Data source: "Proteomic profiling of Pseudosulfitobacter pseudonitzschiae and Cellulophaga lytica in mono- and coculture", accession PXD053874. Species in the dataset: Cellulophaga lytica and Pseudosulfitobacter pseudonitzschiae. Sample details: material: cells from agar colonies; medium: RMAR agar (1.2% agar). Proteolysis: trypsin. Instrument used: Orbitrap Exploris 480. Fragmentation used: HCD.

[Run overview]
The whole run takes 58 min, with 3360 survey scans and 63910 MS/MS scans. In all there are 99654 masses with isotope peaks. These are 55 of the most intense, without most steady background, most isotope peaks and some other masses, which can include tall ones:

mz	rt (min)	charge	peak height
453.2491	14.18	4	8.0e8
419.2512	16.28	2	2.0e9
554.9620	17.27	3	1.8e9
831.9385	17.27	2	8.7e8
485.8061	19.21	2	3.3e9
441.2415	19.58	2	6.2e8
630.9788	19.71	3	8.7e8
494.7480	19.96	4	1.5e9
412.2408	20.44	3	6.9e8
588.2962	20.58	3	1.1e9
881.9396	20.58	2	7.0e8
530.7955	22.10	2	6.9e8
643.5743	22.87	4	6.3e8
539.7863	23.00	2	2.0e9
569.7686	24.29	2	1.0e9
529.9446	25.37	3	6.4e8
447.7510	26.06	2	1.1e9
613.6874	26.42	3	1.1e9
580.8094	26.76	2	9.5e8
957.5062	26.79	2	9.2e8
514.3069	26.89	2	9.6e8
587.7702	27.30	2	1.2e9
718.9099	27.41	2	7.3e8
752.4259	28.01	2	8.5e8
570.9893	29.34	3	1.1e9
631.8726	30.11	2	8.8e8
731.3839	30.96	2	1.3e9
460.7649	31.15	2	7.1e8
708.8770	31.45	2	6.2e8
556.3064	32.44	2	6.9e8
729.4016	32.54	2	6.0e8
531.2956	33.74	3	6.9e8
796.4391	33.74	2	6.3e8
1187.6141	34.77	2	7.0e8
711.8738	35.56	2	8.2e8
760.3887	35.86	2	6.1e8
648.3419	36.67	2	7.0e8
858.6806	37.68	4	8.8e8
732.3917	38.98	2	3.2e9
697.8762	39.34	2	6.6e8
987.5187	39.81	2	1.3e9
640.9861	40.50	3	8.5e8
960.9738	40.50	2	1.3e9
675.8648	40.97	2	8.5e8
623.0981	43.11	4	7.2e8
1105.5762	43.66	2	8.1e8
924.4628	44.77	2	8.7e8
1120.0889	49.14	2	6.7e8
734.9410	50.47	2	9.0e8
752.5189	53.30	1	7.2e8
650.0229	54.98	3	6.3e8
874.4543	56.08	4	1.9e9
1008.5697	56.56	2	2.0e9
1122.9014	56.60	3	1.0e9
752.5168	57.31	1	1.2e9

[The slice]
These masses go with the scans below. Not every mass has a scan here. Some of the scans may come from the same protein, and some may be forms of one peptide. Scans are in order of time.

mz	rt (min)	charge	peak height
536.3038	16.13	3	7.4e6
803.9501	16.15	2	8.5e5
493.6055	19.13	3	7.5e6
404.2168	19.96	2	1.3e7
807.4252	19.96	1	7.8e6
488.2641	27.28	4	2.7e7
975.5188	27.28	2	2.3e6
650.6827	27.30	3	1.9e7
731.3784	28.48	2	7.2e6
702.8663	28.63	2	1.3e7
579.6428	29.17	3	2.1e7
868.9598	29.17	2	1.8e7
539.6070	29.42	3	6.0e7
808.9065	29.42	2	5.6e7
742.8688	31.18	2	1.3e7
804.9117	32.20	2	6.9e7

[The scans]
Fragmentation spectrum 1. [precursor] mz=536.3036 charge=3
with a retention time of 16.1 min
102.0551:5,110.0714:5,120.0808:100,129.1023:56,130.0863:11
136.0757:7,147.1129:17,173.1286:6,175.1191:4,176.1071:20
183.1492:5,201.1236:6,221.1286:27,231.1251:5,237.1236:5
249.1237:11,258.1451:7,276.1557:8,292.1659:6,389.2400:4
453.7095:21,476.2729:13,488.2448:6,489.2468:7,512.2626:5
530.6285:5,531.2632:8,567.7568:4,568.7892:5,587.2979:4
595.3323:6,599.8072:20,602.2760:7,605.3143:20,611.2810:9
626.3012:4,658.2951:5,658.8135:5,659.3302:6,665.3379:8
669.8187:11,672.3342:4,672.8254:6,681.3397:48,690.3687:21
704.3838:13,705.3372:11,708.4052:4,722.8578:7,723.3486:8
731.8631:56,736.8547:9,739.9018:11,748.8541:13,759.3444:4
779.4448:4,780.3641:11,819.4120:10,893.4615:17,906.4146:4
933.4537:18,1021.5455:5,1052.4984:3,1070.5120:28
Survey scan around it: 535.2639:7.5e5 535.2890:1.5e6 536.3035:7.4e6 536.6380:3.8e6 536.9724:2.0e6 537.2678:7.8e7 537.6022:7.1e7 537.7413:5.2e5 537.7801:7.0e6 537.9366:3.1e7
Potential peptides:
1) KVSGTLKLDQAQYR | 90%
Annotated peaks: 136.08 [immonium Y], 175.12 [y1], 530.63 [prec-NH3+++], 665.34 [y5], 690.37 [y12++], 739.90 [y13++], 780.36 [y6], 1021.55 [y8]

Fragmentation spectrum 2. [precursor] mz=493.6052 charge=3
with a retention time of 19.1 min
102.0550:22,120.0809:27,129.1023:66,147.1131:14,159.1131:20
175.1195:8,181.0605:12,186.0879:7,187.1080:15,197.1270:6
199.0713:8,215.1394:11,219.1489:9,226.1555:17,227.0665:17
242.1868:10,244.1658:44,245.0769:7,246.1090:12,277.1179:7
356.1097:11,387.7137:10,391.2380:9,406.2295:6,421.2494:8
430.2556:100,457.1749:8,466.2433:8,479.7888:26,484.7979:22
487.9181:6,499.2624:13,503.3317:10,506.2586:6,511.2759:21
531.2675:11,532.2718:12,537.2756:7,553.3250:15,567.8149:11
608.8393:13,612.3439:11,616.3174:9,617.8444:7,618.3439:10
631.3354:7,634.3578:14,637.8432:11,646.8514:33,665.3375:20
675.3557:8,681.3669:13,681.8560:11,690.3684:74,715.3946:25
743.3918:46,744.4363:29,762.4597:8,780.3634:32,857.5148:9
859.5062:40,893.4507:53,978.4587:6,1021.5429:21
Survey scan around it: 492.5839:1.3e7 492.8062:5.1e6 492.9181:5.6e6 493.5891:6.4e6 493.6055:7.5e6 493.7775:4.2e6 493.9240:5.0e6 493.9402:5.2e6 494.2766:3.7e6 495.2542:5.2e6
Against scan 1, the neutral mass is about 128.10 Da lighter. Shared peaks include that scan's y1, y5, y6, y8 and y12++.
Potential peptides:
1) VSGTLKLDQAQYR | 99%
Annotated peaks: 159.11 [a2], 175.12 [y1], 187.11 [b2], 246.11 [int. SGT], 466.24 [y3], 511.28 [y8++], 537.28 [y4], 567.81 [y9++], 618.34 [y10++], 637.84 [y11-H2O++], 646.85 [y11++], 665.34 [y5], 681.37 [y12-H2O++], 681.86 [y12-NH3++], 690.37 [y12++], 780.36 [y6], 893.45 [y7], 1021.54 [y8]

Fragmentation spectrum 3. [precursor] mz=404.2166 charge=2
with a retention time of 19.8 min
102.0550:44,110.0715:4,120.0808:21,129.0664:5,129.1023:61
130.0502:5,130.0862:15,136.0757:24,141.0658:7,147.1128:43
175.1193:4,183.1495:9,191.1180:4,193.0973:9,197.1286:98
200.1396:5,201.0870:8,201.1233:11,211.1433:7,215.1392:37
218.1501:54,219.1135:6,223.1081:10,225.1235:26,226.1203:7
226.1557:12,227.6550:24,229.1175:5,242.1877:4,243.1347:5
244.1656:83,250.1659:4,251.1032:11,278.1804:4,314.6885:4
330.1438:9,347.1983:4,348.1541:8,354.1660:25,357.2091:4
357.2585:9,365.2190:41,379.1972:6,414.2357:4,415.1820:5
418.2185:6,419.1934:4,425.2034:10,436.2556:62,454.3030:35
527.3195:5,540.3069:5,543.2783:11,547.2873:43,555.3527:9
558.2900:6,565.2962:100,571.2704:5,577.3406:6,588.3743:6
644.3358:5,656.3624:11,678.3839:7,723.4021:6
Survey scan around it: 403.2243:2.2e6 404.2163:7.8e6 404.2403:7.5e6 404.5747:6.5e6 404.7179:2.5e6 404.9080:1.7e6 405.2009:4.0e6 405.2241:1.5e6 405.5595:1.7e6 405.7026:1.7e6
Potential peptides:
1) ELEAFAK | 99%
Annotated peaks: 102.06 [a1], 120.08 [immonium F], 129.10 [y1-H2O], 130.09 [y1-NH3], 147.11 [y1], 191.12 [int. AF-CO], 200.14 [y2-H2O], 201.09 [int. EA], 201.12 [y2-NH3], 215.14 [a2], 218.15 [y2], 219.11 [int. AF], 225.12 [b2-H2O], 243.13 [b2], 330.14 [int. EAF-H2O], 348.15 [int. EAF], 354.17 [b3-H2O], 365.22 [y3], 419.19 [int. EAFA], 425.20 [b4-H2O], 436.26 [y4], 547.29 [y5-H2O], 565.30 [y5], 678.38 [y6]
Probably co-isolated: LKDLGETPLPK (3+, m/z 404.24): 242.19 [b2], 244.17 [y2], 454.30 [y4], 527.32 [b5], 555.35 [y5], 656.36 [b6]

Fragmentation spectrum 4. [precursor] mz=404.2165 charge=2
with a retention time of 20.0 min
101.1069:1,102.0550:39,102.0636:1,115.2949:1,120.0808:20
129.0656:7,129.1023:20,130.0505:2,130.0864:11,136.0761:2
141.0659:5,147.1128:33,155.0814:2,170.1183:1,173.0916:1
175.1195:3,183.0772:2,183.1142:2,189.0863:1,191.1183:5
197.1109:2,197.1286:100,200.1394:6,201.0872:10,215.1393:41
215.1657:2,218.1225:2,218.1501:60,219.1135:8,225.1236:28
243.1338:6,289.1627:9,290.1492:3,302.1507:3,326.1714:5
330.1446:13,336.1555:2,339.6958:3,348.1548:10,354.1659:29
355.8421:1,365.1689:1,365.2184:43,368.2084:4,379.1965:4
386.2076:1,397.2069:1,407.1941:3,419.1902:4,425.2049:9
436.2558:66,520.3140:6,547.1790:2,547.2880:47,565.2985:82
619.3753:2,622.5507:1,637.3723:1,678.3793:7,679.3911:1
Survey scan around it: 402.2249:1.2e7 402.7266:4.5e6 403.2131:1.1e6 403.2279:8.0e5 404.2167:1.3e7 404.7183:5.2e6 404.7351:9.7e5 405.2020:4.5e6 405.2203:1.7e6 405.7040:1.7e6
Same precursor as scan 3 and at about the same time. The peaks in common include scan 3's b2, y1, y2, y3, y4, y5 and y6.
Potential peptides:
1) ELEAFAK | 99%
Annotated peaks: 101.11 [immonium K], 102.06 [a1], 120.08 [immonium F], 129.10 [y1-H2O], 130.09 [y1-NH3], 147.11 [y1], 173.09 [int. EA-CO], 183.08 [int. EA-H2O], 191.12 [int. AF-CO], 200.14 [y2-H2O], 201.09 [int. EA], 215.14 [a2], 218.15 [y2], 219.11 [int. AF], 225.12 [b2-H2O], 243.13 [b2], 290.15 [int. AFA], 330.14 [int. EAF-H2O], 339.70 [y6++], 348.15 [int. EAF], 354.17 [b3-H2O], 365.22 [y3], 419.19 [int. EAFA], 425.20 [b4-H2O], 436.26 [y4], 547.29 [y5-H2O], 565.30 [y5], 678.38 [y6]

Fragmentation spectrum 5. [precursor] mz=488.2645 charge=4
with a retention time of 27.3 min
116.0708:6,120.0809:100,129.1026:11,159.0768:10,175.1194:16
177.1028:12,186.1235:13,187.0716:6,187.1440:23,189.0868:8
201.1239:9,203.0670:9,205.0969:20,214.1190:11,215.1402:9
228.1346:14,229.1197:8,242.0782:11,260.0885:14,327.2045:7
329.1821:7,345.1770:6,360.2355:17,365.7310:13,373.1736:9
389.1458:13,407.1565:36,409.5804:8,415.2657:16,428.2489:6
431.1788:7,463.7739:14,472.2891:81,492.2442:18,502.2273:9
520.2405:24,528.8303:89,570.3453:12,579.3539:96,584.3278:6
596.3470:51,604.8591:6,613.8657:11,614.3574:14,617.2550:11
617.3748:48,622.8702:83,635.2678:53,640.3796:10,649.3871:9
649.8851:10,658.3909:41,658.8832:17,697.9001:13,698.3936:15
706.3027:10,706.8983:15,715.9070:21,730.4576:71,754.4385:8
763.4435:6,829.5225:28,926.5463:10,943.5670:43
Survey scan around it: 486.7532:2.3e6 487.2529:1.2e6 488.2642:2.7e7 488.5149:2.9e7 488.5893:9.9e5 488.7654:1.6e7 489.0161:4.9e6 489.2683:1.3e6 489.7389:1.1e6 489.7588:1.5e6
Potential peptides:
1) FGSDLDASTLNVIEKGKR | 99%
Annotated peaks: 120.08 [immonium F], 159.08 [int. AS], 175.12 [y1], 177.10 [a2], 186.12 [int. KG], 187.07 [int. DA], 187.14 [int. TL-CO], 189.09 [int. ST], 201.12 [int. DL-CO], 203.07 [int. SD], 205.10 [b2], 214.12 [int. NV], 215.14 [int. TL], 228.13 [int. LN], 229.12 [int. DL], 242.08 [int. GSD-H2O], 260.09 [int. GSD], 327.20 [int. LNV], 329.18 [int. TLN], 360.24 [y3], 365.73 [y6++], 373.17 [int. GSDL], 389.15 [b4-H2O], 407.16 [b4], 415.27 [y7++], 428.25 [int. TLNV], 431.18 [int. SDLD], 463.77 [y8-NH3++], 472.29 [y8++], 492.24 [a5], 502.23 [b5-H2O], 520.24 [b5], 528.83 [y9++], 570.35 [y10-H2O++], 579.35 [y10++], 613.87 [y11-H2O++], 614.36 [y11-NH3++], 617.26 [b6-H2O], 617.37 [y5], 622.87 [y11++], 635.27 [b6], 649.39 [y12-H2O++], 649.89 [y12-H2O++ M+1], 658.39 [y12++], 706.30 [b7], 706.90 [y13-H2O++], 715.91 [y13++], 730.46 [y6], 763.44 [y14-H2O++], 829.52 [y7], 926.55 [y8-NH3], 943.57 [y8]

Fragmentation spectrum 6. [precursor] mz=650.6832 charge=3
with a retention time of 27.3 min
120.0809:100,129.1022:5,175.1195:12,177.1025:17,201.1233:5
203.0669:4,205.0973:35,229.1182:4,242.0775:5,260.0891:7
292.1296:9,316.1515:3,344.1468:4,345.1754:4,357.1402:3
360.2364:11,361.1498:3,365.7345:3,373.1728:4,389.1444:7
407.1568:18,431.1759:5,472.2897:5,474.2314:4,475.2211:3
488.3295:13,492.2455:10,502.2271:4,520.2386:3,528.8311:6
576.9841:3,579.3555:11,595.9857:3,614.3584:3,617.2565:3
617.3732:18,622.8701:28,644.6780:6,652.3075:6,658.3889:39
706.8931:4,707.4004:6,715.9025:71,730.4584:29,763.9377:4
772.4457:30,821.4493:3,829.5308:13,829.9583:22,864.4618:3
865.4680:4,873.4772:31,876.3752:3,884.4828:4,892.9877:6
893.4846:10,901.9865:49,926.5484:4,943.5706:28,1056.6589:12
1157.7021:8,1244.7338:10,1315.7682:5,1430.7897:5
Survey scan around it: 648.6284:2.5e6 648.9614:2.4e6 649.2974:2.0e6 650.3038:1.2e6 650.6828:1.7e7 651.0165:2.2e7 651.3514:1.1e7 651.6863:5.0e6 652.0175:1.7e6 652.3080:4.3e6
The same neutral mass as scan 5, in a different charge state and at about the same time. The peaks in common include scan 5's y7, y8, y8++, y9++, y10++, y11++, y12++ and y13++.
Potential peptides:
1) FGSDLDASTLNVIEKGKR | 99%
Annotated peaks: 120.08 [immonium F], 175.12 [y1], 177.10 [a2], 201.12 [int. DL-CO], 203.07 [int. SD], 205.10 [b2], 229.12 [int. DL], 242.08 [int. GSD-H2O], 260.09 [int. GSD], 292.13 [b3], 316.15 [int. SDL], 344.15 [int. DLD], 360.24 [y3], 365.73 [y6++], 373.17 [int. GSDL], 389.14 [b4-H2O], 407.16 [b4], 431.18 [int. SDLD], 472.29 [y8++], 488.33 [y4], 492.25 [a5], 502.23 [b5-H2O], 520.24 [b5], 528.83 [y9++], 579.36 [y10++], 614.36 [y11-NH3++], 617.26 [b6-H2O], 617.37 [y5], 622.87 [y11++], 644.68 [prec-H2O+++], 658.39 [y12++], 706.89 [y13-H2O++], 707.40 [y13-H2O++ M+1], 715.90 [y13++], 730.46 [y6], 763.94 [y14-NH3++], 772.45 [y14++], 821.45 [y15-NH3++], 829.53 [y7], 829.96 [y15++], 864.46 [y16-H2O++], 873.48 [y16++], 876.38 [b9-H2O], 892.99 [y17-H2O++], 893.48 [y17-H2O++ M+1], 901.99 [y17++], 926.55 [y8-NH3], 943.57 [y8], 1056.66 [y9], 1157.70 [y10], 1244.73 [y11], 1315.77 [y12], 1430.79 [y13]

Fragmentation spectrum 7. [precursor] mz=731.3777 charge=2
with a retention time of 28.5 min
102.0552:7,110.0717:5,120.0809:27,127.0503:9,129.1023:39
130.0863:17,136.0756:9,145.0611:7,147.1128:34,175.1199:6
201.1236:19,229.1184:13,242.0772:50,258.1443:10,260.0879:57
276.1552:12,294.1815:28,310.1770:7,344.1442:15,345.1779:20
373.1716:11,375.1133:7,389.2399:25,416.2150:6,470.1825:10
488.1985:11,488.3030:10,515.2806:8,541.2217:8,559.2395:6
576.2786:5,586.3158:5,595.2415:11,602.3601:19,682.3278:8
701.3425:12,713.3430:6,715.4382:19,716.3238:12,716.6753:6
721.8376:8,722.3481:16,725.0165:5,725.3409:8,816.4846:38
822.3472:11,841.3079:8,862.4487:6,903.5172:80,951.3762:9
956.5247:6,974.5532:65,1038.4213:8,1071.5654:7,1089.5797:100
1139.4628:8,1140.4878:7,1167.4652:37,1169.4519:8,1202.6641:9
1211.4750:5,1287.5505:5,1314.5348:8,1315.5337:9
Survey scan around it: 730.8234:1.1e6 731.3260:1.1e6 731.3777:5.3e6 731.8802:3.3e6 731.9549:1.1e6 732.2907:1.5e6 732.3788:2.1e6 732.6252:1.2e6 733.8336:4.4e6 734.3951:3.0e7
Potential peptides:
1) GSDLDASTLNVIEK | 99%
Annotated peaks: 102.06 [immonium E], 127.05 [b2-H2O], 129.10 [y1-H2O], 130.09 [y1-NH3], 145.06 [b2], 147.11 [y1], 201.12 [int. DL-CO], 229.12 [int. DL], 242.08 [b3-H2O], 258.14 [y2-H2O], 260.09 [b3], 276.16 [y2], 344.14 [int. DLD], 345.18 [a4], 373.17 [b4], 389.24 [y3], 416.22 [int. STLN], 488.20 [b5], 488.30 [y4], 541.22 [b6-H2O], 559.24 [b6], 715.44 [y6], 816.48 [y7], 903.52 [y8], 974.55 [y9], 1071.57 [y10-H2O], 1089.58 [y10], 1202.66 [y11]

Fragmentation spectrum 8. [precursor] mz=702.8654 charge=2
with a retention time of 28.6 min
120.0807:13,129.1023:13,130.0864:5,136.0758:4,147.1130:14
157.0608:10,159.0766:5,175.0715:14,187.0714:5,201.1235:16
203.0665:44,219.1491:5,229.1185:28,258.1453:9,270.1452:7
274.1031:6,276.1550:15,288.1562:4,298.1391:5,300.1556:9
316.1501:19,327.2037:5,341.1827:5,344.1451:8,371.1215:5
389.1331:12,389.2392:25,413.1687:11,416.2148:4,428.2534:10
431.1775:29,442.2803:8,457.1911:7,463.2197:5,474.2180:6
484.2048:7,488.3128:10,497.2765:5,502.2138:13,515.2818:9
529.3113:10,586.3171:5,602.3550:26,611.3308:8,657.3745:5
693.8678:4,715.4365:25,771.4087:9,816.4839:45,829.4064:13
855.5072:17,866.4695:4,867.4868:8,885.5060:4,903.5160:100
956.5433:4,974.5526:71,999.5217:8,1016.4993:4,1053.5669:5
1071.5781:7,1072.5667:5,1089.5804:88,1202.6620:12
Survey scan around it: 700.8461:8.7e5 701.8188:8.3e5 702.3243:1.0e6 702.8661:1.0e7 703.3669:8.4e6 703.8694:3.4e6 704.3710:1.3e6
Against scan 7, this peptide measures about 57.02 Da lighter. Shared peaks include scan 7's y3, y4, y6, y7, y8, y9, y10 and y11. Moved by the same mass: that scan's b3 to 203.07 (b2 here), b4 to 316.15 (b3 here), b5 to 431.18 (b4 here), b6 to 502.21 (b5 here).
Potential peptides:
1) SDLDASTLNVIEK | 99%
Annotated peaks: 129.10 [y1-H2O], 130.09 [y1-NH3], 147.11 [y1], 159.08 [int. AS], 175.07 [a2], 187.07 [int. DA], 201.12 [int. DL-CO], 203.07 [b2], 229.12 [int. DL], 258.15 [y2-H2O], 274.10 [int. DAS], 276.16 [y2], 288.16 [a3], 298.14 [b3-H2O], 300.16 [int. LDA], 316.15 [b3], 327.20 [int. LNV], 344.15 [int. DLD], 389.24 [y3], 413.17 [b4-H2O], 416.21 [int. STLN], 428.25 [int. TLNV], 431.18 [b4], 474.22 [a5], 484.20 [b5-H2O], 488.31 [y4], 502.21 [b5], 602.36 [y5], 715.44 [y6], 816.48 [y7], 885.51 [y8-H2O], 903.52 [y8], 956.54 [y9-H2O], 974.55 [y9], 1016.50 [b10], 1071.58 [y10-H2O], 1089.58 [y10], 1202.66 [y11]

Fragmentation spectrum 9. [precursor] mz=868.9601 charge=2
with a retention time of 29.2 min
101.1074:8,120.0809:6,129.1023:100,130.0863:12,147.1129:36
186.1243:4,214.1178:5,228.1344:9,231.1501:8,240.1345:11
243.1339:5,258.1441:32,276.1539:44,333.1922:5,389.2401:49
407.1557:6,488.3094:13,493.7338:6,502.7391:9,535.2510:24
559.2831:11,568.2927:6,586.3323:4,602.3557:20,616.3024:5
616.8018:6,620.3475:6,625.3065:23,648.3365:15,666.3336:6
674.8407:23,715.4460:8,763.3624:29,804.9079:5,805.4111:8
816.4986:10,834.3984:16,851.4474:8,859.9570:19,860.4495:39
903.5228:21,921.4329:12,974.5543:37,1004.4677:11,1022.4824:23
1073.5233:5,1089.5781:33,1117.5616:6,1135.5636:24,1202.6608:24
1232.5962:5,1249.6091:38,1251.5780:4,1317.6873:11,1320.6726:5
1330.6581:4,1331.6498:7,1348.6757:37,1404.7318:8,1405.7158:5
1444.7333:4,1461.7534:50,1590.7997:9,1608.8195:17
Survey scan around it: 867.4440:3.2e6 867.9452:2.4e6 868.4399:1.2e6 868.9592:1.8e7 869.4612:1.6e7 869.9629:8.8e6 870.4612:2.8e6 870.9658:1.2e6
Compared with scan 7, this peptide measures about 275.16 Da heavier. The peaks in common include scan 7's y1, y2, y3, y4, y8, y9, y10 and y11. Moved by the same mass: that scan's b3 to 535.25 (b5 here), b4 to 648.34 (b6 here), b5 to 763.36 (b7 here), b6 to 834.40 (b8 here).
Potential peptides:
1) KFGSDLDASTLNVIEK | 99%
Annotated peaks: 101.11 [a1], 120.08 [immonium F], 129.10 [y1-H2O], 130.09 [y1-NH3], 147.11 [y1], 186.12 [int. NV-CO], 214.12 [int. NV], 228.13 [int. LN], 243.13 [int. IE], 258.14 [y2-H2O], 276.15 [y2], 333.19 [b3], 389.24 [y3], 407.16 [int. FGSD], 488.31 [y4], 502.74 [b10-H2O++], 535.25 [b5], 559.28 [b11-H2O++], 568.29 [b11++], 602.36 [y5], 616.30 [b12-H2O++], 616.80 [b12-NH3++], 625.31 [b12++], 648.34 [b6], 666.33 [b13-NH3++], 674.84 [b13++], 763.36 [b7], 804.91 [y15++], 805.41 [y15++ M+1], 834.40 [b8], 859.96 [prec-H2O++], 860.45 [prec-NH3++], 903.52 [y8], 921.43 [b9], 974.55 [y9], 1004.47 [b10-H2O], 1022.48 [b10], 1089.58 [y10], 1117.56 [b11-H2O], 1135.56 [b11], 1202.66 [y11], 1249.61 [b12], 1317.69 [y12], 1320.67 [a13], 1330.66 [b13-H2O], 1331.65 [b13-NH3], 1348.68 [b13], 1404.73 [y13], 1444.73 [b14-NH3], 1461.75 [b14], 1590.80 [b15], 1608.82 [y15]

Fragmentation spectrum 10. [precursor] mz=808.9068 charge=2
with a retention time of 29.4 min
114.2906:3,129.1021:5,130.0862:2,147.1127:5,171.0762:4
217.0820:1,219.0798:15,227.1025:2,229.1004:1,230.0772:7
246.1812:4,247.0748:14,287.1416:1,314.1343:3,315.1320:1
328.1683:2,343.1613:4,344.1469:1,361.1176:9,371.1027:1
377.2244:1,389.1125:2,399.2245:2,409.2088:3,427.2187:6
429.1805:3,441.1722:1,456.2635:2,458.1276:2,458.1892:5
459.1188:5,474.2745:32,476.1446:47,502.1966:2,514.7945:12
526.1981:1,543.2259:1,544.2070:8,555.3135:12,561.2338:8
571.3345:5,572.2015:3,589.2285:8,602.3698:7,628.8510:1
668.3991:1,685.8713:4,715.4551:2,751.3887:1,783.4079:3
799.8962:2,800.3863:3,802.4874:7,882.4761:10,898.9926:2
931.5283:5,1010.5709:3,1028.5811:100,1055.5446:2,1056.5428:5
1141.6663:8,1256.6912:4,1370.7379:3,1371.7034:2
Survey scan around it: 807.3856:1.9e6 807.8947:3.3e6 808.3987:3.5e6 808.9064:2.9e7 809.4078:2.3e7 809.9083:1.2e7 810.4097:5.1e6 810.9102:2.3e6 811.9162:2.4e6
Potential peptides:
1) DMNDLPESLKPMVK | 99%
Annotated peaks: 129.10 [y1-H2O], 130.09 [y1-NH3], 147.11 [y1], 217.08 [int. ES], 219.08 [a2], 227.10 [int. PE], 229.10 [int. PM], 230.08 [int. ND], 246.18 [y2], 247.07 [b2], 314.13 [int. PES], 328.17 [int. PMV], 343.16 [int. NDL], 361.12 [b3], 377.22 [y3], 427.22 [int. LPES], 456.26 [y4-H2O], 459.12 [b4-NH3], 474.27 [y4], 476.14 [b4], 514.79 [y9++], 555.31 [int. PESLK], 561.23 [a5], 571.33 [y10++], 572.20 [b5-NH3], 589.23 [b5], 602.37 [y5], 628.85 [y11++], 685.87 [y12++], 715.46 [y6], 751.39 [y13++], 799.90 [prec-H2O++], 800.39 [prec-NH3++], 802.49 [y7], 931.53 [y8], 1010.57 [y9-H2O], 1028.58 [y9], 1141.67 [y10], 1256.69 [y11], 1370.74 [y12]

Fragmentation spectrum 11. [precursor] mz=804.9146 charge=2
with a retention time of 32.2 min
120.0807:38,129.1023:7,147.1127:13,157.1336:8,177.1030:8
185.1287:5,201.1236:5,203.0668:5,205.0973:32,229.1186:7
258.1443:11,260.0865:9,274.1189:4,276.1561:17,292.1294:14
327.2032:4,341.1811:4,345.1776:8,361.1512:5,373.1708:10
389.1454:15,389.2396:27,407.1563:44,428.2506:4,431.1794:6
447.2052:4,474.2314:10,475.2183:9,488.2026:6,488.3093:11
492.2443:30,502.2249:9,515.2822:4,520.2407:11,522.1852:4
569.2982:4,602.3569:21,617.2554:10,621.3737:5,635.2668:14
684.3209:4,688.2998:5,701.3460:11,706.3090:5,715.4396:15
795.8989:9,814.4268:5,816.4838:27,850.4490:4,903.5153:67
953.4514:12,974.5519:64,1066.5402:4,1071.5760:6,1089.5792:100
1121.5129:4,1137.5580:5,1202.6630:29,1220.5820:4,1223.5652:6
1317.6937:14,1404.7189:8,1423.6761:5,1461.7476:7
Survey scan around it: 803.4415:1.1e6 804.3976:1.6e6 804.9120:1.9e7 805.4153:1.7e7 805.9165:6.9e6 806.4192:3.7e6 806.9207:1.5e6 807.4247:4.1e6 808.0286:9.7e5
Compared with scan 9, the neutral mass is about 128.09 Da lighter. Shared peaks include scan 9's y4, y5, y8, y9, y10, y11, y12 and y13. Shifted by that mass: scan 9's b3 to 205.10 (b2 here), b5 to 407.16 (b4 here), b6 to 520.24 (b5 here), b7 to 635.27 (b6 here), b8 to 706.31 (b7 here).
Potential peptides:
1) FGSDLDASTLNVIEK | 99%
Annotated peaks: 120.08 [immonium F], 129.10 [y1-H2O], 147.11 [y1], 177.10 [a2], 201.12 [int. DL-CO], 203.07 [int. SD], 205.10 [b2], 229.12 [int. DL], 258.14 [y2-H2O], 260.09 [int. GSD], 274.12 [b3-H2O], 276.16 [y2], 292.13 [b3], 327.20 [int. LNV], 373.17 [int. GSDL], 389.15 [b4-H2O], 389.24 [y3], 407.16 [b4], 428.25 [int. TLNV], 431.18 [int. SDLD], 488.31 [y4], 492.24 [a5], 502.22 [b5-H2O], 520.24 [b5], 602.36 [y5], 617.26 [b6-H2O], 635.27 [b6], 688.30 [b7-H2O], 706.31 [b7], 715.44 [y6], 795.90 [prec-H2O++], 816.48 [y7], 903.52 [y8], 974.55 [y9], 1071.58 [y10-H2O], 1089.58 [y10], 1121.51 [b11], 1202.66 [y11], 1220.58 [b12], 1317.69 [y12], 1404.72 [y13], 1461.75 [y14]

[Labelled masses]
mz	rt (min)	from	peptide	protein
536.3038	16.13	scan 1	KVSGTLKLDQAQYR	atpA
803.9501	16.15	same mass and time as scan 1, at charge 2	KVSGTLKLDQAQYR	atpA
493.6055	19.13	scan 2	VSGTLKLDQAQYR	atpA
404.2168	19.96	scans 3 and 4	ELEAFAK	atpA
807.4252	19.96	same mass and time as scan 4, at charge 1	ELEAFAK	atpA
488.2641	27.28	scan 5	FGSDLDASTLNVIEKGKR	atpA
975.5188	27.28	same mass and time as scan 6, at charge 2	FGSDLDASTLNVIEKGKR	atpA
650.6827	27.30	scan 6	FGSDLDASTLNVIEKGKR	atpA
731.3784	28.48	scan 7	GSDLDASTLNVIEK	atpA
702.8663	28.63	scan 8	SDLDASTLNVIEK	atpA
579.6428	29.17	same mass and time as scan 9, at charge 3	KFGSDLDASTLNVIEK	atpA
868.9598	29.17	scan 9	KFGSDLDASTLNVIEK	atpA
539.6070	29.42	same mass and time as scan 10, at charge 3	DMNDLPESLKPMVK	atpA
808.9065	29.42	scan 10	DMNDLPESLKPMVK	atpA
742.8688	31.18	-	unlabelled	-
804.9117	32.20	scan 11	FGSDLDASTLNVIEK	atpA

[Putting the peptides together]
- Scans 1, 2, 3, 4, 5, 6, 7, 8, 9, 10 and 11: 9 peptides of ATP synthase subunit alpha (atpA, F0RHV5). These scans cover residues 320-333 and 402-440 of its 526 residues.